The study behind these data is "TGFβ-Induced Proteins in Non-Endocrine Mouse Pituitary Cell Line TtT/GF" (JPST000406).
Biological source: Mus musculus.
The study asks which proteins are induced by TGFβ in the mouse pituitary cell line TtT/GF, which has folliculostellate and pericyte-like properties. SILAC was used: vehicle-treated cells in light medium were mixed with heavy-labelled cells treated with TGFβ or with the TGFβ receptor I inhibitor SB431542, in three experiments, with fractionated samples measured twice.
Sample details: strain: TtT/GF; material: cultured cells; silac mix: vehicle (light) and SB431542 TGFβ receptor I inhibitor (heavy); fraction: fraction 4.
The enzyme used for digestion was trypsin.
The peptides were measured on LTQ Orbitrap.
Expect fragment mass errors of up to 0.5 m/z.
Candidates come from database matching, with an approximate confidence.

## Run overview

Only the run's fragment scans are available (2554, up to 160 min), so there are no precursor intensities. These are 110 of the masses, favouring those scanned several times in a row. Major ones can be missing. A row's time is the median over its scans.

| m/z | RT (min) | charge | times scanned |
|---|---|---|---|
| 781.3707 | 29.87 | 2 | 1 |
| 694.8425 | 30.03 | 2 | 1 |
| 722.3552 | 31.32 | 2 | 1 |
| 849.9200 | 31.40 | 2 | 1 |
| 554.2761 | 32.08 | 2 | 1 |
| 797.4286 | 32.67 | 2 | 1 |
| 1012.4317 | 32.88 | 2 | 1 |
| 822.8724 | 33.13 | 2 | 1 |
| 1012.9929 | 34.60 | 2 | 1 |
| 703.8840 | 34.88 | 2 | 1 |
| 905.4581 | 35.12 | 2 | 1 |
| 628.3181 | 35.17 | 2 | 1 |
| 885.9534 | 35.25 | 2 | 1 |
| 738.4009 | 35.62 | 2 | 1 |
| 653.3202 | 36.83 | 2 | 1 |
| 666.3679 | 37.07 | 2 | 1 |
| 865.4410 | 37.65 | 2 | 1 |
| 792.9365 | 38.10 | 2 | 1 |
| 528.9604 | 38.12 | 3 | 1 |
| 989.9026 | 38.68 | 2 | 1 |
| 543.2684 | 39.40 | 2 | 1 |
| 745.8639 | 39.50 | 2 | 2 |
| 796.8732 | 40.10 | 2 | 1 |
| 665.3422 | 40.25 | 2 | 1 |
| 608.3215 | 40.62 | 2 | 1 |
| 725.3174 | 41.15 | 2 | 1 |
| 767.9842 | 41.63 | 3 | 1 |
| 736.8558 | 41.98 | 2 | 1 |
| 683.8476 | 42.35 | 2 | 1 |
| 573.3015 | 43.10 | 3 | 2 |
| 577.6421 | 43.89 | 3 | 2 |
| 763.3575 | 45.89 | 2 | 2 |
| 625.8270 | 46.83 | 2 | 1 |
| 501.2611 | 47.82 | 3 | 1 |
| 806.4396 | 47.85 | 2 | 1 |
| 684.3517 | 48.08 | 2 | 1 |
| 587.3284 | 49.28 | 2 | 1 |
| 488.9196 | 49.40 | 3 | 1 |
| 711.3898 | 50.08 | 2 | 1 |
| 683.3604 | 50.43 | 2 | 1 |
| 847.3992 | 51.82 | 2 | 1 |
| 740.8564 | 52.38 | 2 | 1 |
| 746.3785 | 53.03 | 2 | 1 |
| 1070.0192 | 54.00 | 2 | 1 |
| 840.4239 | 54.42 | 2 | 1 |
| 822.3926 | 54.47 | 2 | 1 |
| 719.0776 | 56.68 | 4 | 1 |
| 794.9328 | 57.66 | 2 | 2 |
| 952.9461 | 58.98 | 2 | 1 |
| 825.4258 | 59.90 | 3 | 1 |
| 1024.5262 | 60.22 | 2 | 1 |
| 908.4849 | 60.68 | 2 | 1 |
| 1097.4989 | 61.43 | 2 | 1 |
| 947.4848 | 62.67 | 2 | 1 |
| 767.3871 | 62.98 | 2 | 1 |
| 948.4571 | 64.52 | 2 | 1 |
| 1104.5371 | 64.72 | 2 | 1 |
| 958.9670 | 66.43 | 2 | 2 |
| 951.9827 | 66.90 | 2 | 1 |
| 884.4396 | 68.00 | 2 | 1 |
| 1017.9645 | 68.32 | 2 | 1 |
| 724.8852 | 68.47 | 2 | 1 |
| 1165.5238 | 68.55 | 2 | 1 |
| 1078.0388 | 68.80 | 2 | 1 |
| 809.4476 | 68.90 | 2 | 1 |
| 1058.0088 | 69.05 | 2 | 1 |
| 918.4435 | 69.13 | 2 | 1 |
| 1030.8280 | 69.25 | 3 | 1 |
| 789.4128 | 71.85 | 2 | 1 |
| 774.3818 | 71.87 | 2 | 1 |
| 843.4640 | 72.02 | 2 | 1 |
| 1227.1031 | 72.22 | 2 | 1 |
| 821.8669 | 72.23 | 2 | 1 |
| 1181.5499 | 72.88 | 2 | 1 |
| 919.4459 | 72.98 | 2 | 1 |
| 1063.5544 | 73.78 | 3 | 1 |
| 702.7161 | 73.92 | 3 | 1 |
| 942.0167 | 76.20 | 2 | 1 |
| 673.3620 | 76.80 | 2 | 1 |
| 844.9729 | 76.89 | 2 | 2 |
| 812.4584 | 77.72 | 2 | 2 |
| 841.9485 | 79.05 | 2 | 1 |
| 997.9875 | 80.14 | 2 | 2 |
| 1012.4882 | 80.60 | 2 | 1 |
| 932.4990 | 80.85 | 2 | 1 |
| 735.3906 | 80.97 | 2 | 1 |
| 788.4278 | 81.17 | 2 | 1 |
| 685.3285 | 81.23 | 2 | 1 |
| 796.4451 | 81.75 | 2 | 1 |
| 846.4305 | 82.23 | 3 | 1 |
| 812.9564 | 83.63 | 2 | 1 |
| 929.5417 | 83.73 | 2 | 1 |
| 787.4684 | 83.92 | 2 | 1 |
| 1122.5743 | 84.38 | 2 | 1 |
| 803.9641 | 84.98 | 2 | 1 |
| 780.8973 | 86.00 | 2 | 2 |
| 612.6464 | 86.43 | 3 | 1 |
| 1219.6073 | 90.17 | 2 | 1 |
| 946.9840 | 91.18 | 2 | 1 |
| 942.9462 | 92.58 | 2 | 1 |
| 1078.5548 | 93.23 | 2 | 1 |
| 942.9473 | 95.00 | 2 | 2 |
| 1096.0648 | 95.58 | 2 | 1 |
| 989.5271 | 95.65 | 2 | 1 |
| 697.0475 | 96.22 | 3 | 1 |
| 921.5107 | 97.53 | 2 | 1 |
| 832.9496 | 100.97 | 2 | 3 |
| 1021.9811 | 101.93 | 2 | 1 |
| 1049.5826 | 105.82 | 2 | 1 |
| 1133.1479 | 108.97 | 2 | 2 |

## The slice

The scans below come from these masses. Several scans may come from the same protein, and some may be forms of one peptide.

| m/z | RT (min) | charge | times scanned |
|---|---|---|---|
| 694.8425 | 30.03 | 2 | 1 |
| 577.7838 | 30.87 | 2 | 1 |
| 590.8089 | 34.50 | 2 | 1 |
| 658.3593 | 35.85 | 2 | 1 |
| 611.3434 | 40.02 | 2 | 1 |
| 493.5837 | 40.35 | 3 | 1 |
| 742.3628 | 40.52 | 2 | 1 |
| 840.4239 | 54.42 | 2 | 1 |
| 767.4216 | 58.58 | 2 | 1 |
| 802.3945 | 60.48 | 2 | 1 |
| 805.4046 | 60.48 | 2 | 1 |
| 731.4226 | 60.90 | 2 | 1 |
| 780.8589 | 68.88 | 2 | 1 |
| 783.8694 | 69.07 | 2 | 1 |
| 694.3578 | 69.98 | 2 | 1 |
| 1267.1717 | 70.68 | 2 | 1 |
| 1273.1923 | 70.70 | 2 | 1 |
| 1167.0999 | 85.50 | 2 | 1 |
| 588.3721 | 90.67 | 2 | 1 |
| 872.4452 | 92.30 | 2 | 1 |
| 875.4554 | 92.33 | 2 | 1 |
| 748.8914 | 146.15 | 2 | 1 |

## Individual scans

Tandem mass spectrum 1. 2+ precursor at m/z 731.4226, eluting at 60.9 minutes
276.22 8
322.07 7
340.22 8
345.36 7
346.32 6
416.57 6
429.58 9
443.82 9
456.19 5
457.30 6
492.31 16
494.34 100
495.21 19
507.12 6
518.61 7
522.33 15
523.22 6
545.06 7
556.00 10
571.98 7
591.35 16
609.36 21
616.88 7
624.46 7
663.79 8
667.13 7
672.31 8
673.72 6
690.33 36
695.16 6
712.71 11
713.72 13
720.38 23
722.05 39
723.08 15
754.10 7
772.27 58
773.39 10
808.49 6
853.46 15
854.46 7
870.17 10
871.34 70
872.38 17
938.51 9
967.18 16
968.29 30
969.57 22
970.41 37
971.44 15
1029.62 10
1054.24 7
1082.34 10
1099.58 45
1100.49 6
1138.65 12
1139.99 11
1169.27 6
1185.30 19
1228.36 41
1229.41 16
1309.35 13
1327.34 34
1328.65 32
Ions assigned: 494.34 [y_4]; 609.36 [y_5]; 772.27 [y_6]; 871.34 [y_7]; 970.41 [y_8]; 1099.58 [y_9]; 1228.36 [y_10]; 1327.34 [y_11]; 492.31 [b_4]; 591.35 [b_5]; 690.33 [b_6]; 853.46 [b_7]; 968.29 [b_8]; 276.22 [y_2-18]; 672.31 [b_6-18]; 722.05 [prec-18^2]; 495.21 [y_4 13C]; 773.39 [y_6 13C]; 872.38 [y_7 13C]; 971.44 [y_8 13C]; 1100.49 [y_9 13C]; 1229.41 [y_10 13C]
Candidate peptides:
1. K[+6.0201]VEEVVYDLSIR[+6.0201] - 99%
Protein: Translin (Tsn, Q62348)

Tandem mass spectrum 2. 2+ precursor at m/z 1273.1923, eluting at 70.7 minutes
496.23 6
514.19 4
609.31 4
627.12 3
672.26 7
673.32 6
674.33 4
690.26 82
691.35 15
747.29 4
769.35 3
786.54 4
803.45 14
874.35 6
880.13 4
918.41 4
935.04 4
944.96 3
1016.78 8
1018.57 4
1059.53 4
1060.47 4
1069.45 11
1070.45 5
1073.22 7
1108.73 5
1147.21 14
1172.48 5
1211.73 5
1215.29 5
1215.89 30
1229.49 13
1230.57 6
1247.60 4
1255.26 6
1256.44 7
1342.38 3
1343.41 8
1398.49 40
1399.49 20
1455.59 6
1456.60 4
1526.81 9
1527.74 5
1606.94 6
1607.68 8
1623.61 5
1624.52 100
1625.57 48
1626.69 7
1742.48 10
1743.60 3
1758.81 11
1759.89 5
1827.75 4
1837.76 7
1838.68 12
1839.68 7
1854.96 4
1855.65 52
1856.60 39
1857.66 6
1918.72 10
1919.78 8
Ions assigned: 690.26 [y_7]; 803.45 [y_8]; 874.35 [y_9]; 1059.53 [y_11]; 1172.48 [y_12]; 1398.49 [y_14]; 1624.52 [y_16]; 1758.81 [y_17]; 1918.72 [y_18]; 1016.78 [y_19^2]; 1215.89 [y_23^2]; 514.19 [b_5]; 627.12 [b_6]; 1147.21 [b_10]; 1742.48 [b_16]; 1855.65 [b_17]; 672.26 [y_7-18]; 1607.68 [y_16-17]; 1837.76 [b_17-18]; 1838.68 [b_17-17]; 1827.75 [a_17]; 691.35 [y_7 13C]; 1399.49 [y_14 13C]; 1625.57 [y_16 13C]; 1743.60 [b_16 13C]; 1759.89 [y_17 13C]; 1839.68 [b_17-17 13C]; 1856.60 [b_17 13C]; 1919.78 [y_18 13C]
Candidate peptides:
1. DTIALLC[+57.0215]K[+6.0201]PEPELNAAIPSANPAK[+6.0201] - 99%
Protein: Programmed cell death 6-interacting protein (Pdcd6ip, Q9WU78)

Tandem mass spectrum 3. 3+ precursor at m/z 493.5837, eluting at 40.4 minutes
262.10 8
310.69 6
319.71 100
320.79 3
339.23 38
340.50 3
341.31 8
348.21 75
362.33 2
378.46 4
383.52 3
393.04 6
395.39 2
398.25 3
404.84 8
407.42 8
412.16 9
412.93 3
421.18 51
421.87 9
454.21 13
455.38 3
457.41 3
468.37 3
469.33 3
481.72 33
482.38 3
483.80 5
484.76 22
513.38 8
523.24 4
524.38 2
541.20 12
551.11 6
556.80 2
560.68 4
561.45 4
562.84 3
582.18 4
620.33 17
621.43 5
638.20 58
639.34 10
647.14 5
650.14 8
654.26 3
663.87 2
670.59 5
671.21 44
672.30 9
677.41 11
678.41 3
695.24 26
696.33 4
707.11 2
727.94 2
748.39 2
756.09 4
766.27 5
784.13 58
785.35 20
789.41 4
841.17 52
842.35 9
Ions assigned: 454.21 [y_3]; 541.20 [y_4]; 638.20 [y_5]; 319.71 [y_5^2]; 695.24 [y_6]; 348.21 [y_6^2]; 404.84 [y_7^2]; 671.21 [b_5]; 784.13 [b_6]; 841.17 [b_7]; 421.18 [b_7^2]; 513.38 [b_9^2]; 339.23 [y_6-18^2]; 766.27 [b_6-18]; 412.16 [b_7-18^2]; 455.38 [y_3 13C]; 639.34 [y_5 13C]; 672.30 [b_5 13C]; 696.33 [y_6 13C]; 842.35 [b_7 13C]
Candidate peptides:
1. K[+6.0201]DYEEIGPSIC[+57.0215]R[+6.0201] - 99%
Protein: Actin-related protein 3 (Actr3, Q99JY9)

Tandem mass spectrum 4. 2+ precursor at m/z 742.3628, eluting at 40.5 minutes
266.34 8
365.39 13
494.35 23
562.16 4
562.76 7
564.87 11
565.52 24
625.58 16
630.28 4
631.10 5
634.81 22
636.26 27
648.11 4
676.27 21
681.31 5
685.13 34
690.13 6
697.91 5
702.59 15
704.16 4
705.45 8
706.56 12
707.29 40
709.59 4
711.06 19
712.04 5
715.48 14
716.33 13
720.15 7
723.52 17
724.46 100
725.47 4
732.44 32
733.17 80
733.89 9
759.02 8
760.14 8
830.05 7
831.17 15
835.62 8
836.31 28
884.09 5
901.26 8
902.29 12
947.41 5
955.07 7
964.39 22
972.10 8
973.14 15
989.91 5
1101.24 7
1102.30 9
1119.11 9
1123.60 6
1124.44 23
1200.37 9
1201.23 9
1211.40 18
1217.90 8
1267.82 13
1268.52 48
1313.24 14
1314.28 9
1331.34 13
Ions assigned: 494.35 [y_4]; 636.26 [y_6]; 707.29 [y_7]; 836.31 [y_8]; 964.39 [y_9]; 1124.44 [y_10]; 562.76 [y_10^2]; 1211.40 [y_11]; 1268.52 [y_12]; 634.81 [y_12^2]; 685.13 [y_13^2]; 648.11 [b_6]; 1331.34 [b_13]; 947.41 [y_9-17]; 676.27 [y_13-18^2]; 631.10 [b_6-17]; 830.05 [b_8-18]; 831.17 [b_8-17]; 901.26 [b_9-18]; 902.29 [b_9-17]; 973.14 [b_10-17]; 1101.24 [b_11-18]; 1102.30 [b_11-17]; 1200.37 [b_12-18]; 733.17 [prec-18^2]; 1201.23 [b_12-18 13C]
Candidate peptides:
1. NTGSC[+57.0215]QEAAAEVLK[+6.0201] - 99%
Protein: Serine palmitoyltransferase 2 (Sptlc2, P97363)

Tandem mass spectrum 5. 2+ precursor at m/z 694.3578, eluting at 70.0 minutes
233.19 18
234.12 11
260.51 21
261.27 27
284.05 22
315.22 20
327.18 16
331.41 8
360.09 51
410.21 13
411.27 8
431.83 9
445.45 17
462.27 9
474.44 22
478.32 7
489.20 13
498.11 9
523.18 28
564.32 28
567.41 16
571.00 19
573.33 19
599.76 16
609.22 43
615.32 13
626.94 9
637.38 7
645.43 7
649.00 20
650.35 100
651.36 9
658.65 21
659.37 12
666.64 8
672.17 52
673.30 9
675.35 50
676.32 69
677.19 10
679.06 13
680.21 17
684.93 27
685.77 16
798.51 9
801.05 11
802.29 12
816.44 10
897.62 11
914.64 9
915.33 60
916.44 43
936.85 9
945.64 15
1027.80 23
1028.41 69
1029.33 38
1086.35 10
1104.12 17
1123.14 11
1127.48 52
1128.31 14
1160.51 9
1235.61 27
Ions assigned: 284.05 [y_2]; 573.33 [y_4]; 672.17 [y_5]; 915.33 [y_7]; 1028.41 [y_8]; 1127.48 [y_9]; 564.32 [y_9^2]; 261.27 [b_2]; 360.09 [b_3]; 1235.61 [b_10]; 1086.35 [b_9-18]; 233.19 [a_2]; 673.30 [y_5 13C]; 916.44 [y_7 13C]; 1029.33 [y_8 13C]; 1128.31 [y_9 13C]
Candidate peptides:
1. LFVINEVC[+57.0215]EMK[+6.0201] - 99%
Protein: Ribosome biogenesis protein BRX1 homolog (Brix1, Q9DCA5)

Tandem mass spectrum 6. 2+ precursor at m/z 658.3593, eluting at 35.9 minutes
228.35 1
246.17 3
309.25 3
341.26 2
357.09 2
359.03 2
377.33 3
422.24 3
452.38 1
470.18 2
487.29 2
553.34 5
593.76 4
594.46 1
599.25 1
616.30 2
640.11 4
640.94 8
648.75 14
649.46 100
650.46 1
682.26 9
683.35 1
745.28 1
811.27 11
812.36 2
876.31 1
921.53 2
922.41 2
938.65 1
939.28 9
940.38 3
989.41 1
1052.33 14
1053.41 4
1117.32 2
Ions assigned: 309.25 [y_2]; 422.24 [y_3]; 553.34 [y_4]; 682.26 [y_5]; 811.27 [y_6]; 939.28 [y_7]; 470.18 [y_7^2]; 1052.33 [y_8]; 593.76 [y_9^2]; 377.33 [b_3]; 921.53 [y_7-18]; 246.17 [b_2-18]; 359.03 [b_3-18]; 649.46 [prec-18^2]; 683.35 [y_5 13C]; 812.36 [y_6 13C]; 940.38 [y_7 13C]; 1053.41 [y_8 13C]
Candidate peptides:
1. EK[+6.0201]LQEEMLQR[+6.0201] - 99%
Protein: Vimentin (Vim, P20152)

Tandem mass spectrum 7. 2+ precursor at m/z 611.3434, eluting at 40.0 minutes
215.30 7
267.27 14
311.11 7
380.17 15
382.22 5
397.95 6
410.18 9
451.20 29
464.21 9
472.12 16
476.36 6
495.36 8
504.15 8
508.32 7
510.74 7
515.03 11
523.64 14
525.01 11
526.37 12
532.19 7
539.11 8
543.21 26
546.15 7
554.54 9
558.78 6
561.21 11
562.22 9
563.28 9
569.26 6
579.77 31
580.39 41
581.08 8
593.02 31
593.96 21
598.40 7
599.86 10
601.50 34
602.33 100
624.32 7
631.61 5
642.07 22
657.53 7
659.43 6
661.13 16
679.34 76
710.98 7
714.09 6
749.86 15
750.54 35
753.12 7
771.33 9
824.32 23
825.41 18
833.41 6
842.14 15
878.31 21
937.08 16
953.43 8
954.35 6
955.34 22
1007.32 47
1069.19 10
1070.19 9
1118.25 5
Ions assigned: 267.27 [y_2]; 380.17 [y_3]; 451.20 [y_4]; 580.39 [y_5]; 679.34 [y_6]; 750.54 [y_7]; 878.31 [y_8]; 1007.32 [y_9]; 504.15 [y_9^2]; 472.12 [b_4]; 543.21 [b_5]; 642.07 [b_6]; 771.33 [b_7]; 842.14 [b_8]; 955.34 [b_9]; 624.32 [b_6-18]; 824.32 [b_8-18]; 602.33 [prec-18^2]
Candidate peptides:
1. LTEQAVEAINK[+6.0201] - 99%
Protein: Serine/threonine-protein phosphatase CPPED1 (Cpped1, Q8BFS6)

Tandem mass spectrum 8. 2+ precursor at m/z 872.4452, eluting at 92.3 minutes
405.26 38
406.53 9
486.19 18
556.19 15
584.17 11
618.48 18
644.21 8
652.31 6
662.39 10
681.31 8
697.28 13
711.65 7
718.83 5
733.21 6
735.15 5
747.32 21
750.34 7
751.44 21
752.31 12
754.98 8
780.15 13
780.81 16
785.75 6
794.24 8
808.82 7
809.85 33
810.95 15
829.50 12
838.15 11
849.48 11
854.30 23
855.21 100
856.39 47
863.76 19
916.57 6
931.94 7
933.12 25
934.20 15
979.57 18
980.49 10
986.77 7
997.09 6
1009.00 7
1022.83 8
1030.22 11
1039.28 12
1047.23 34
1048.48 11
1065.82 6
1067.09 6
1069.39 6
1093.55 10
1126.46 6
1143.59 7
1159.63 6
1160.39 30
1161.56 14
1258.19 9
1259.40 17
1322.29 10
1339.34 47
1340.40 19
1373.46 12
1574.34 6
Ions assigned: 405.26 [y_3]; 747.32 [y_6]; 933.12 [y_7]; 1047.23 [y_8]; 1160.39 [y_9]; 1259.40 [y_10]; 1373.46 [y_11]; 780.15 [y_12^2]; 584.17 [b_5]; 697.28 [b_6]; 997.09 [b_8]; 1126.46 [b_9]; 1339.34 [b_11]; 486.19 [y_4-18]; 1030.22 [y_8-17]; 794.24 [b_7-17]; 556.19 [a_5]; 934.20 [y_7 13C]; 1161.56 [y_9 13C]; 1340.40 [b_11 13C]
Candidate peptides:
1. AIWNVINWENVTER - 99%
Protein: Superoxide dismutase [Mn], mitochondrial (Sod2, P09671)

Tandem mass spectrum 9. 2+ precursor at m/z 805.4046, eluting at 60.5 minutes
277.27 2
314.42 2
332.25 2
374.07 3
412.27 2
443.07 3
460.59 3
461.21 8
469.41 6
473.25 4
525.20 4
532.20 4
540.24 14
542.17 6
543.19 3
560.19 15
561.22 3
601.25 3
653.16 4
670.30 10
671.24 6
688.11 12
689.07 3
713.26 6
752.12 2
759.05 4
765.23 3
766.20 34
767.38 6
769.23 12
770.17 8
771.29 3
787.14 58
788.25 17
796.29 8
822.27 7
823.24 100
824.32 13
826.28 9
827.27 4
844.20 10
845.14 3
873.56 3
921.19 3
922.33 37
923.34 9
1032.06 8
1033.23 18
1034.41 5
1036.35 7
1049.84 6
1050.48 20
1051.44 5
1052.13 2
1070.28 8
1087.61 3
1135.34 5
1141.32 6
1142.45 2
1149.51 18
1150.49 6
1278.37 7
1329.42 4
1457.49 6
Ions assigned: 540.24 [y_5]; 766.20 [y_7]; 823.24 [y_8]; 922.33 [y_9]; 1050.48 [y_10]; 1149.51 [y_11]; 1278.37 [y_12]; 713.26 [y_13^2]; 461.21 [b_4]; 560.19 [b_5]; 688.11 [b_6]; 787.14 [b_7]; 844.20 [b_8]; 1070.28 [b_10]; 1141.32 [b_11]; 1329.42 [b_13]; 1457.49 [b_14]; 1033.23 [y_10-17]; 443.07 [b_4-18]; 542.17 [b_5-18]; 670.30 [b_6-18]; 769.23 [b_7-18]; 826.28 [b_8-18]; 532.20 [a_5]; 796.29 [prec-18^2]; 561.22 [b_5 13C]; 689.07 [b_6 13C]; 767.38 [y_7 13C]; 788.25 [b_7 13C]; 824.32 [y_8 13C]; 845.14 [b_8 13C]; 1034.41 [y_10-17 13C]; 1051.44 [y_10 13C]; 1142.45 [b_11 13C]; 1150.49 [y_11 13C]
Candidate peptides:
1. SPFEVQVGPEAGMQK[+6.0201] - 99%
Protein: Filamin-B (Flnb, Q80X90)

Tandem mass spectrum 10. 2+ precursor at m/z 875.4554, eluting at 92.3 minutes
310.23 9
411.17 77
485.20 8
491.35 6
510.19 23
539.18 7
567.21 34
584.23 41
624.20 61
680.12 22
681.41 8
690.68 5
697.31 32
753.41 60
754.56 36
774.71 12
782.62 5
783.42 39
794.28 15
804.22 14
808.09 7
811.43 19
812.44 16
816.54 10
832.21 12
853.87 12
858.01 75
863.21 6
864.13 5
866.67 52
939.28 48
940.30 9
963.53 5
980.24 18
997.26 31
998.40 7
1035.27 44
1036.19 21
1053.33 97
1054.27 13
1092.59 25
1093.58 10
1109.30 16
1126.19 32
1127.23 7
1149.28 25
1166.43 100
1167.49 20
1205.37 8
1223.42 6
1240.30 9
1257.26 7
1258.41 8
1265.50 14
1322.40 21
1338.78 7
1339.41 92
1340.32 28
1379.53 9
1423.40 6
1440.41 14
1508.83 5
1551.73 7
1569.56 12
Relative to scan 8, this peptide measures about 6.02 Da heavier. Recurring here: that scan's b_5, b_6, b_8 and b_11. Moved by the same mass: that scan's y_3 to 411.17, y_6 to 753.41, y_7 to 939.28, y_8 to 1053.33, y_9 to 1166.43.
Ions assigned: 310.23 [y_2]; 411.17 [y_3]; 510.19 [y_4]; 624.20 [y_5]; 753.41 [y_6]; 939.28 [y_7]; 1053.33 [y_8]; 1166.43 [y_9]; 1265.50 [y_10]; 1379.53 [y_11]; 690.68 [y_11^2]; 783.42 [y_12^2]; 485.20 [b_4]; 584.23 [b_5]; 697.31 [b_6]; 811.43 [b_7]; 997.26 [b_8]; 1339.41 [b_11]; 1569.56 [b_13]; 681.41 [y_11-18^2]; 567.21 [b_5-17]; 680.12 [b_6-17]; 794.28 [b_7-17]; 1109.30 [b_9-17]; 1223.42 [b_10-17]; 1551.73 [b_13-18]; 866.67 [prec-18^2]; 754.56 [y_6 13C]; 940.30 [y_7 13C]; 998.40 [b_8 13C]; 1054.27 [y_8 13C]; 1167.49 [y_9 13C]; 1340.32 [b_11 13C]
Candidate peptides:
1. AIWNVINWENVTER[+6.0201] - 99%
Protein: Superoxide dismutase [Mn], mitochondrial (Sod2, P09671)

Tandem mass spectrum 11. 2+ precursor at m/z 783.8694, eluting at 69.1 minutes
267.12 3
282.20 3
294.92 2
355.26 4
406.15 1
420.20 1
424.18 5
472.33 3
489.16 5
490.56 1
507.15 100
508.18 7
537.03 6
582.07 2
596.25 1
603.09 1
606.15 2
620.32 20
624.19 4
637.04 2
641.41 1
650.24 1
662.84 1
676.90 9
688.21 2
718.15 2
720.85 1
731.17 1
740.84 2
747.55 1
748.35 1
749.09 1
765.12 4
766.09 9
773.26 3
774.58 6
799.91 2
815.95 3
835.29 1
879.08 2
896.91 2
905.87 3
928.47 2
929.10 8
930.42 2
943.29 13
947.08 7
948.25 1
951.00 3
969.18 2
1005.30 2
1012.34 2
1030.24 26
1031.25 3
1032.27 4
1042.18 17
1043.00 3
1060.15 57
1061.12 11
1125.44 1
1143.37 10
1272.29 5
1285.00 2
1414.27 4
Ions assigned: 282.20 [y_2]; 507.15 [y_4]; 620.32 [y_5]; 943.29 [y_7]; 472.33 [y_7^2]; 1030.24 [y_8]; 1143.37 [y_9]; 1272.29 [y_10]; 718.15 [y_11^2]; 424.18 [b_3]; 537.03 [b_4]; 624.19 [b_5]; 947.08 [b_7]; 1060.15 [b_8]; 1414.27 [b_11]; 489.16 [y_4-18]; 765.12 [y_6-18]; 766.09 [b_6-18]; 929.10 [b_7-18]; 1042.18 [b_8-18]; 267.12 [a_2]; 1032.27 [a_8]; 774.58 [prec-18^2]; 508.18 [y_4 13C]; 948.25 [b_7 13C]; 1031.25 [y_8 13C]; 1043.00 [b_8-18 13C]; 1061.12 [b_8 13C]
Candidate peptides:
1. MYELSC[+57.0215]YLPQEK[+6.0201] - 99%
Protein: Myoferlin (Myof, Q69ZN7)

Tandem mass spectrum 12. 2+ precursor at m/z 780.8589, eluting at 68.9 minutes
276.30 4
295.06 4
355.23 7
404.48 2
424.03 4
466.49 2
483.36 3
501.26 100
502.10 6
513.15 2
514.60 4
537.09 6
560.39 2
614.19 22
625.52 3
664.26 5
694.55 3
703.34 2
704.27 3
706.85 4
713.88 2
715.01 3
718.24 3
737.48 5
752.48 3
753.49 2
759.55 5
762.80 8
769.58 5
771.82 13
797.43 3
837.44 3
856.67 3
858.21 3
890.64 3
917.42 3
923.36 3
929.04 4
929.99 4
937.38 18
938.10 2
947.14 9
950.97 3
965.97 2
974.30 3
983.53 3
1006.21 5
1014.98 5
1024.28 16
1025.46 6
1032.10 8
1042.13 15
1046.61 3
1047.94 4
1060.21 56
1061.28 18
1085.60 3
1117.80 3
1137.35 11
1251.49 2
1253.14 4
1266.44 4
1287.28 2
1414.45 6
Compared with scan 11, the neutral mass is about 6.02 Da lighter. Recurring here: scan 11's b_3, b_4, b_7, b_8 and b_11. Moved by the same mass: that scan's y_4 to 501.26, y_5 to 614.19, y_7 to 937.38, y_8 to 1024.28, y_9 to 1137.35.
Ions assigned: 501.26 [y_4]; 614.19 [y_5]; 937.38 [y_7]; 1024.28 [y_8]; 1137.35 [y_9]; 1266.44 [y_10]; 295.06 [b_2]; 424.03 [b_3]; 537.09 [b_4]; 947.14 [b_7]; 1060.21 [b_8]; 1414.45 [b_11]; 1042.13 [b_8-18]; 771.82 [prec-18^2]; 502.10 [y_4 13C]; 1025.46 [y_8 13C]; 1061.28 [b_8 13C]
Candidate peptides:
1. MYELSC[+57.0215]YLPQEK - 99%
Protein: Myoferlin (Myof, Q69ZN7)

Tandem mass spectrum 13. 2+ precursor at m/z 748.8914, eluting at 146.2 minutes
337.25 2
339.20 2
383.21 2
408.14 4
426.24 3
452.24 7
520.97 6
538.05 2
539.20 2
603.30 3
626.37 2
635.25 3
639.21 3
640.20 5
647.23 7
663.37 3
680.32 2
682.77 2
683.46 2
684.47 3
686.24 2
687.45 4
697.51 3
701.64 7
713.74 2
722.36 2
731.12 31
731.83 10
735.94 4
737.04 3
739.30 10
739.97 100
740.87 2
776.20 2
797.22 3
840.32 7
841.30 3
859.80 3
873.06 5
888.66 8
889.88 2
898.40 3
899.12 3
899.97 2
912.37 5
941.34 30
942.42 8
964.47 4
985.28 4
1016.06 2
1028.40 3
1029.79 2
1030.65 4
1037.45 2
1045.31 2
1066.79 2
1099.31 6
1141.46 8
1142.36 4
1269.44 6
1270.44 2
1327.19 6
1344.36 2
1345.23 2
Ions assigned: 337.25 [y_3]; 452.24 [y_4]; 680.32 [y_6]; 840.32 [y_7]; 941.34 [y_8]; 1141.46 [y_10]; 1269.44 [y_11]; 635.25 [y_11^2]; 1045.31 [b_9]; 1037.45 [y_9-17]; 339.20 [b_3-17]; 426.24 [b_4-17]; 639.21 [b_6-18]; 640.20 [b_6-17]; 1028.40 [b_9-17]; 739.97 [prec-18^2]; 841.30 [y_7 13C]; 942.42 [y_8 13C]; 1270.44 [y_11 13C]
Candidate peptides:
1. QVQSLTC[+57.0215]EVDALK[+6.0201] - 99%
Protein: Vimentin (Vim, P20152)

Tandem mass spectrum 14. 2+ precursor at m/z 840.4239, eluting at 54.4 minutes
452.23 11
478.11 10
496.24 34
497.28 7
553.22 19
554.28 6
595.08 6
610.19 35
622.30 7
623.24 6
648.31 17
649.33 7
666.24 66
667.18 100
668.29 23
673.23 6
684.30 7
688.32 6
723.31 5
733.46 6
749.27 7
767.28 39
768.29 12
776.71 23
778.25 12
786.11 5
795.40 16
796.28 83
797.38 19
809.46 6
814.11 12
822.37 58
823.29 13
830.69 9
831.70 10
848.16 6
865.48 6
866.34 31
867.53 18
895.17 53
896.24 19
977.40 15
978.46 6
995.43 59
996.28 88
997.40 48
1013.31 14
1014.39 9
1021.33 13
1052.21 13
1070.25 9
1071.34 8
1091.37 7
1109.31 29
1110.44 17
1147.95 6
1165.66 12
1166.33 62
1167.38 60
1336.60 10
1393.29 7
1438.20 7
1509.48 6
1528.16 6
Ions assigned: 610.19 [y_5]; 667.18 [y_6]; 796.28 [y_7]; 895.17 [y_8]; 996.28 [y_9]; 1109.31 [y_10]; 1166.33 [y_11]; 1336.60 [y_13]; 776.71 [y_16^2]; 684.30 [b_9]; 1013.31 [b_12]; 1070.25 [b_13]; 778.25 [y_7-18]; 1091.37 [y_10-18]; 688.32 [y_14-18^2]; 553.22 [b_8-18]; 666.24 [b_9-18]; 866.34 [b_11-18]; 995.43 [b_12-18]; 1052.21 [b_13-18]; 1509.48 [b_17-18]; 767.28 [b_10-18 or y_16-18^2]; 554.28 [b_8-18 13C]; 668.29 [y_6 13C]; 797.38 [y_7 13C]; 867.53 [b_11-18 13C]; 896.24 [y_8 13C]; 997.40 [y_9 13C]; 1014.39 [b_12 13C]; 1110.44 [y_10 13C]
Candidate peptides:
1. GAGTGGLGLTVEGPC[+57.0215]EAK[+6.0201] - 99%
Protein: Filamin-B (Flnb, Q80X90) (or a close relative)

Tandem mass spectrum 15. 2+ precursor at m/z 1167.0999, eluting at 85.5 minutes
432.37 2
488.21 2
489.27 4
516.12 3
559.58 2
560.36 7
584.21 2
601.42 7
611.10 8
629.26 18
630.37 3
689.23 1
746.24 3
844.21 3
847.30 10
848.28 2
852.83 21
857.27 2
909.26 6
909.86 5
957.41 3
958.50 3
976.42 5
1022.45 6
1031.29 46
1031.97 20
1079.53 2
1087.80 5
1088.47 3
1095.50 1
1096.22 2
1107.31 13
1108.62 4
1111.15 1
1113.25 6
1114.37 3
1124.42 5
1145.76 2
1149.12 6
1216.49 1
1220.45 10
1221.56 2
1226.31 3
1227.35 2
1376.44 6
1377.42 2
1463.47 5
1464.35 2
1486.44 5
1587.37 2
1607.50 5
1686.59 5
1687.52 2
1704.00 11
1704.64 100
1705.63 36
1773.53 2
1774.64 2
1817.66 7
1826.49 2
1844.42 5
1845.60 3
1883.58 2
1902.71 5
Ions assigned: 489.27 [y_5]; 560.36 [y_6]; 689.23 [y_7]; 746.24 [y_8]; 847.30 [y_9]; 976.42 [y_10]; 1107.31 [y_11]; 1220.45 [y_12]; 1376.44 [y_14]; 1463.47 [y_15]; 1607.50 [y_17]; 1704.64 [y_18]; 852.83 [y_18^2]; 1817.66 [y_19]; 909.26 [y_19^2]; 1031.29 [y_21^2]; 1087.80 [y_22^2]; 516.12 [b_5]; 629.26 [b_6]; 957.41 [b_10]; 1113.25 [b_12]; 1226.31 [b_13]; 1486.44 [b_15]; 1773.53 [b_18]; 1686.59 [y_18-18]; 611.10 [b_6-18]; 488.21 [a_5]; 630.37 [b_6 13C]; 848.28 [y_9 13C]; 1114.37 [b_12 13C]; 1221.56 [y_12 13C]; 1227.35 [b_13 13C]; 1377.42 [y_14 13C]; 1464.35 [y_15 13C]; 1705.63 [y_18 13C]; 1774.64 [b_18 13C]
Candidate peptides:
1. TGLPFLPGSSGVIMETGEAGPPGR[+6.0201] - 99%
Protein: EMILIN-2 (Emilin2, Q8K482)

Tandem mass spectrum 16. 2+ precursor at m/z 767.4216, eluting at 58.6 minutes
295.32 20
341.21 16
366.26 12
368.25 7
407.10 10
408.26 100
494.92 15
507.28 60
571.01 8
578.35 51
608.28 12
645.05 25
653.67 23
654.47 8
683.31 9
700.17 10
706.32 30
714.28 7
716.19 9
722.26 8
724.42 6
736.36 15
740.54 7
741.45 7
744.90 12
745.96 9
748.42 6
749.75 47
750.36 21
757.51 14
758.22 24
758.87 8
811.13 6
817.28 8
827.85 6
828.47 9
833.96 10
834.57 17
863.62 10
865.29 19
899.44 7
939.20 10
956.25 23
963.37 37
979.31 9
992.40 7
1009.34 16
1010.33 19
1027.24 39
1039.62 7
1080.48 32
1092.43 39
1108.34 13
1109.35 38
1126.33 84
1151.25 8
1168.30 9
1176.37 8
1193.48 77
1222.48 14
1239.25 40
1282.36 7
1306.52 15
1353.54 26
Ions assigned: 408.26 [y_3]; 507.28 [y_4]; 578.35 [y_5]; 706.32 [y_6]; 834.57 [y_7]; 963.37 [y_8]; 1092.43 [y_9]; 1193.48 [y_10]; 1306.52 [y_11]; 653.67 [y_11^2]; 341.21 [b_3]; 571.01 [b_5]; 700.17 [b_6]; 828.47 [b_7]; 956.25 [b_8]; 1027.24 [b_9]; 1126.33 [b_10]; 1353.54 [b_12]; 817.28 [y_7-17]; 1176.37 [y_10-17]; 683.31 [b_6-17]; 811.13 [b_7-17]; 939.20 [b_8-17]; 1009.34 [b_9-18]; 1010.33 [b_9-17]; 1108.34 [b_10-18]; 1222.48 [b_11-17]; 758.22 [prec-18^2]
Candidate peptides:
1. LNITEEQQAVLNR[+6.0201] - 99%
Protein: Echinoderm microtubule-associated protein-like 1 (Eml1, Q05BC3)

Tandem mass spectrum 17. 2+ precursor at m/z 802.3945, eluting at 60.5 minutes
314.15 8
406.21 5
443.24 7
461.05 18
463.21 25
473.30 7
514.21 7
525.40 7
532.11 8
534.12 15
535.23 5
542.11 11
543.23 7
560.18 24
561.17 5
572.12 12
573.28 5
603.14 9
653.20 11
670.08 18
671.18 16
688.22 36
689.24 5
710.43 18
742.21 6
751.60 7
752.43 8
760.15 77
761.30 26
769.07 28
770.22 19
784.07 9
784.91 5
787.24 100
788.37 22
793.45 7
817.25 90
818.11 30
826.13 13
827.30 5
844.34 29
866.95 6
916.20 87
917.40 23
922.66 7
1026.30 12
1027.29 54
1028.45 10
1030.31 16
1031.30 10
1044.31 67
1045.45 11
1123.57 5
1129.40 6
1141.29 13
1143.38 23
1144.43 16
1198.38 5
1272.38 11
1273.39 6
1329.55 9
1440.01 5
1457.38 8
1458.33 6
Against scan 9, the neutral mass is about 6.02 Da lighter. Recurring here: that scan's b_4, b_5, b_6, b_7, b_8, b_11, b_13 and b_14. Moved by the same mass: scan 9's y_5 to 534.12, y_7 to 760.15, y_8 to 817.25, y_9 to 916.20, y_10 to 1044.31.
Ions assigned: 406.21 [y_3]; 463.21 [y_4]; 534.12 [y_5]; 760.15 [y_7]; 817.25 [y_8]; 916.20 [y_9]; 1044.31 [y_10]; 1143.38 [y_11]; 572.12 [y_11^2]; 1272.38 [y_12]; 710.43 [y_13^2]; 461.05 [b_4]; 560.18 [b_5]; 688.22 [b_6]; 787.24 [b_7]; 844.34 [b_8]; 1141.29 [b_11]; 1198.38 [b_12]; 1329.55 [b_13]; 1457.38 [b_14]; 742.21 [y_7-18]; 1026.30 [y_10-18]; 1027.29 [y_10-17]; 314.15 [b_3-18]; 443.24 [b_4-18]; 542.11 [b_5-18]; 670.08 [b_6-18]; 826.13 [b_8-18]; 1123.57 [b_11-18]; 532.11 [a_5]; 793.45 [prec-18^2]; 535.23 [y_5 13C]; 561.17 [b_5 13C]; 689.24 [b_6 13C]; 761.30 [y_7 13C]; 788.37 [b_7 13C]; 818.11 [y_8 13C]; 917.40 [y_9 13C]; 1028.45 [y_10-17 13C]; 1045.45 [y_10 13C]; 1144.43 [y_11 13C]; 1273.39 [y_12 13C]; 1458.33 [b_14 13C]
Candidate peptides:
1. SPFEVQVGPEAGMQK - 99%
Protein: Filamin-B (Flnb, Q80X90)

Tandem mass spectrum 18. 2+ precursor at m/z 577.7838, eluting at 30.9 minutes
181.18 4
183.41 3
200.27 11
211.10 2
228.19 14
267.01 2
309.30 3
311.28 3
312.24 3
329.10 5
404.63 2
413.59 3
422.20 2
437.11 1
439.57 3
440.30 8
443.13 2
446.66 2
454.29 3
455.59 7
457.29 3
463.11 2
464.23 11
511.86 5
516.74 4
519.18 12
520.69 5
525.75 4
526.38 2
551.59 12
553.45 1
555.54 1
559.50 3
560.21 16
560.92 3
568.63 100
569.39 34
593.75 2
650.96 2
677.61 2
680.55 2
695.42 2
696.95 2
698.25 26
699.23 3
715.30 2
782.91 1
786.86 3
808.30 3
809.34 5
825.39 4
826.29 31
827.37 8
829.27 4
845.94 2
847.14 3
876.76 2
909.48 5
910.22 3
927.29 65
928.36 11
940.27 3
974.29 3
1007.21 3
Ions assigned: 181.18 [y_1]; 309.30 [y_2]; 440.30 [y_3]; 826.29 [y_6]; 927.29 [y_7]; 464.23 [y_7^2]; 228.19 [b_2]; 329.10 [b_3]; 457.29 [b_4]; 715.30 [b_6]; 974.29 [b_8]; 808.30 [y_6-18]; 809.34 [y_6-17]; 909.48 [y_7-18]; 311.28 [b_3-18]; 829.27 [b_7-17]; 200.27 [a_2]; 698.25 [y_5 or b_6-17]; 568.63 [prec-18^2]; 827.37 [y_6 13C]; 928.36 [y_7 13C]
Candidate peptides:
1. NLTQEEMQR[+6.0201] - 99%
Protein: Eukaryotic translation initiation factor 3 subunit A (Eif3a, P23116)

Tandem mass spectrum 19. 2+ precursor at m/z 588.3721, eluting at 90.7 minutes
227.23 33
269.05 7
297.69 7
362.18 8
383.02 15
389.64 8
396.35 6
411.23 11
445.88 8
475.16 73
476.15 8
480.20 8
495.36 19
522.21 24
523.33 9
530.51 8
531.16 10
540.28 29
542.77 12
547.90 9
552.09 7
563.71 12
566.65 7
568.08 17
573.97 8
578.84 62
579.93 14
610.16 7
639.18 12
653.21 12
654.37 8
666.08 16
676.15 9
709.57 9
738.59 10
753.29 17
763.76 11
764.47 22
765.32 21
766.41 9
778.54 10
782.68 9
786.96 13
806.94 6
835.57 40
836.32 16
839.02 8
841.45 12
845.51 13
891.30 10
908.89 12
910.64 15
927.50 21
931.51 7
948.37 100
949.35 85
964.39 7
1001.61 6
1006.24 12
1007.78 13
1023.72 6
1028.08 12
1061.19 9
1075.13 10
Ions assigned: 836.32 [y_7]; 475.16 [y_8^2]; 227.23 [b_2]; 411.23 [b_4]; 540.28 [b_5]; 653.21 [b_6]; 910.64 [b_8]; 1023.72 [b_9]; 931.51 [y_8-18]; 522.21 [b_5-18]; 764.47 [b_7-18]
Candidate peptides:
1. ILLAELEQLK[+6.0201] - 99%
Protein: Vimentin (Vim, P20152)

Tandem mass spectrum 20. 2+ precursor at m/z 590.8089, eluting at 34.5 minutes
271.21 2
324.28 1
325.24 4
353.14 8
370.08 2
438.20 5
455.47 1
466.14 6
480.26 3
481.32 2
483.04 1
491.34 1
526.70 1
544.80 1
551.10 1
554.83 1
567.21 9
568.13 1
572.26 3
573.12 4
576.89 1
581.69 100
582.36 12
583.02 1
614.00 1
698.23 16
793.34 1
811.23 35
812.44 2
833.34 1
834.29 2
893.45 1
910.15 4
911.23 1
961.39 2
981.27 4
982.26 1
Ions assigned: 438.20 [y_3]; 567.21 [y_4]; 698.23 [y_5]; 811.23 [y_6]; 981.27 [y_8]; 370.08 [b_4]; 353.14 [b_4-17]; 466.14 [b_5-17]; 581.69 [prec-18^2]; 568.13 [y_4 13C]
Candidate peptides:
1. QAAVLMEQER[+6.0201] - 99%
Protein: Splicing factor 3B subunit 2 (Sf3b2, Q3UJB0)

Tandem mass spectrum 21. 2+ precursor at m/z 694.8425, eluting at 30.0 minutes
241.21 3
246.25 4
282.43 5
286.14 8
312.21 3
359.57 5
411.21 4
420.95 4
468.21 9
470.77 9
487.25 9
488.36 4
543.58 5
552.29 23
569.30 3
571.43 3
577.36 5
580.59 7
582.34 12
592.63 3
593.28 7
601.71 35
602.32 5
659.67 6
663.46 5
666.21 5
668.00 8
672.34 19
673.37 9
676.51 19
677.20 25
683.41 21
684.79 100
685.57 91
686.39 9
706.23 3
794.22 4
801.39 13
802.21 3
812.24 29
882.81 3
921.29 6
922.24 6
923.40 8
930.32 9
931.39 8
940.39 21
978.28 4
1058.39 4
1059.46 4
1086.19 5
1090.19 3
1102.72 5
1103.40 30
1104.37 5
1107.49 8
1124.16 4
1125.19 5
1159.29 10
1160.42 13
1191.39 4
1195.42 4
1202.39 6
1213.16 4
Ions assigned: 411.21 [y_3]; 468.21 [y_4]; 582.34 [y_5]; 683.41 [y_6]; 812.24 [y_7]; 940.39 [y_8]; 470.77 [y_8^2]; 1103.40 [y_9]; 552.29 [y_9^2]; 601.71 [y_10^2]; 286.14 [b_3]; 577.36 [b_5]; 706.23 [b_6]; 921.29 [b_8]; 978.28 [b_9]; 1107.49 [b_10]; 666.21 [y_6-17]; 923.40 [y_8-17]; 1191.39 [b_11-17]; 1104.37 [y_9 13C]
Candidate peptides:
1. SVVYQETNGETR[+6.0201] - 99%
Protein: Phosphoribosyl pyrophosphate synthase-associated protein 1 (Prpsap1, Q9D0M1)

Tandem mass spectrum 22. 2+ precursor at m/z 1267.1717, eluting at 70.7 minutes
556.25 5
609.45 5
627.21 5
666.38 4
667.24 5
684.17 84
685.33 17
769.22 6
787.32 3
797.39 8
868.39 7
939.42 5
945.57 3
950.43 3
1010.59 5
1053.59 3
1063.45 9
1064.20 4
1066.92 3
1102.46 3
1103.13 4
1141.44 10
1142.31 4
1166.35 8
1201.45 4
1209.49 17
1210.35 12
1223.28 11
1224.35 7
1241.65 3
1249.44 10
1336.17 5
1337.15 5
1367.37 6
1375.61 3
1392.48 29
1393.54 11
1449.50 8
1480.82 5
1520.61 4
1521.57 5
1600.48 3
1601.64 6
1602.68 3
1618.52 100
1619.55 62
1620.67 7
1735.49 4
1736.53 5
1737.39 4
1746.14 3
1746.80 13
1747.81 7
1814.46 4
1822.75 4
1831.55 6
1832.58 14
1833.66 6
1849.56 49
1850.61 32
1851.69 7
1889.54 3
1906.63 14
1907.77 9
Compared with scan 2, this peptide measures about 12.04 Da lighter. Recurring here: that scan's b_6. Moved by the same mass, divided by the ion's charge: scan 2's y_17 to 1746.80, y_18 to 1906.63, y_19^2 to 1010.59, y_23^2 to 1209.49.
Ions assigned: 684.17 [y_7]; 797.39 [y_8]; 868.39 [y_9]; 939.42 [y_10]; 1166.35 [y_12]; 1392.48 [y_14]; 1521.57 [y_15]; 1618.52 [y_16]; 1746.80 [y_17]; 1906.63 [y_18]; 1010.59 [y_19^2]; 1066.92 [y_20^2]; 1102.46 [y_21^2]; 1209.49 [y_23^2]; 627.21 [b_6]; 787.32 [b_7]; 1141.44 [b_10]; 1367.37 [b_12]; 1849.56 [b_17]; 667.24 [y_7-17]; 1375.61 [y_14-17]; 1600.48 [y_16-18]; 1601.64 [y_16-17]; 769.22 [b_7-18]; 1832.58 [b_17-17]; 685.33 [y_7 13C]; 1142.31 [b_10 13C]; 1393.54 [y_14 13C]; 1602.68 [y_16-17 13C]; 1619.55 [y_16 13C]; 1747.81 [y_17 13C]; 1833.66 [b_17-17 13C]; 1850.61 [b_17 13C]; 1907.77 [y_18 13C]
Candidate peptides:
1. DTIALLC[+57.0215]KPEPELNAAIPSANPAK - 99%
Protein: Programmed cell death 6-interacting protein (Pdcd6ip, Q9WU78)

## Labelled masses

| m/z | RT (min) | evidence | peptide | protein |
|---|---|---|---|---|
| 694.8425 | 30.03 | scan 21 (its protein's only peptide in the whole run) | SVVYQETNGETR[+6.0201] | Prpsap1 (rests on one peptide) |
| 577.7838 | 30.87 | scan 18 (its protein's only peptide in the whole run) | NLTQEEMQR[+6.0201] | Eif3a (rests on one peptide) |
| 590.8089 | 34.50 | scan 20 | QAAVLMEQER[+6.0201] | Sf3b2 |
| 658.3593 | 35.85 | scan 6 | EK[+6.0201]LQEEMLQR[+6.0201] | Vim |
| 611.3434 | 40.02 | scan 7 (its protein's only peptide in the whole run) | LTEQAVEAINK[+6.0201] | Cpped1 (rests on one peptide) |
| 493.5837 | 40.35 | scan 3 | K[+6.0201]DYEEIGPSIC[+57.0215]R[+6.0201] | Actr3 |
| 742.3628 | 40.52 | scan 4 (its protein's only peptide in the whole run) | NTGSC[+57.0215]QEAAAEVLK[+6.0201] | Sptlc2 (rests on one peptide) |
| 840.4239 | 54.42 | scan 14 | GAGTGGLGLTVEGPC[+57.0215]EAK[+6.0201] | Flnb (or a close relative) |
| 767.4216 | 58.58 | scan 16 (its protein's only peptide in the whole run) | LNITEEQQAVLNR[+6.0201] | Eml1 (rests on one peptide) |
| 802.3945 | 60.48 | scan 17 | SPFEVQVGPEAGMQK | Flnb |
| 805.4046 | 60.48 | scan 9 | SPFEVQVGPEAGMQK[+6.0201] | Flnb |
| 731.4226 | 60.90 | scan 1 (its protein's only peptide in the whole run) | K[+6.0201]VEEVVYDLSIR[+6.0201] | Tsn (rests on one peptide) |
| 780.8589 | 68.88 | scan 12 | MYELSC[+57.0215]YLPQEK | Myof |
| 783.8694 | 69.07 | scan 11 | MYELSC[+57.0215]YLPQEK[+6.0201] | Myof |
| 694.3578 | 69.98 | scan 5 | LFVINEVC[+57.0215]EMK[+6.0201] | Brix1 |
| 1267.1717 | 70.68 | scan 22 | DTIALLC[+57.0215]KPEPELNAAIPSANPAK | Pdcd6ip |
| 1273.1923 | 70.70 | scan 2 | DTIALLC[+57.0215]K[+6.0201]PEPELNAAIPSANPAK[+6.0201] | Pdcd6ip |
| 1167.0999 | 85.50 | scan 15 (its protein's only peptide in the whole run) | TGLPFLPGSSGVIMETGEAGPPGR[+6.0201] | Emilin2 (rests on one peptide) |
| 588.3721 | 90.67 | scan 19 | ILLAELEQLK[+6.0201] | Vim |
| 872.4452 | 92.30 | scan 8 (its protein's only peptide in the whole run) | AIWNVINWENVTER | Sod2 (rests on one peptide) |
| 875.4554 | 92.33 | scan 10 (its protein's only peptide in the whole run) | AIWNVINWENVTER[+6.0201] | Sod2 (rests on one peptide) |
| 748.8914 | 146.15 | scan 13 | QVQSLTC[+57.0215]EVDALK[+6.0201] | Vim |

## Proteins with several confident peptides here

- Scans 6, 13 and 19: 3 peptides of Vimentin (Vim, P20152). These scans cover residues 130-139, 187-196 and 322-334 of its 466 residues.
- Scans 9, 14 and 17: 2 peptides of Filamin-B (Flnb, Q80X90). These scans cover residues 537-551 and 1067-1084 of its 2602 residues. 1 of the peptides could also come from a close relative.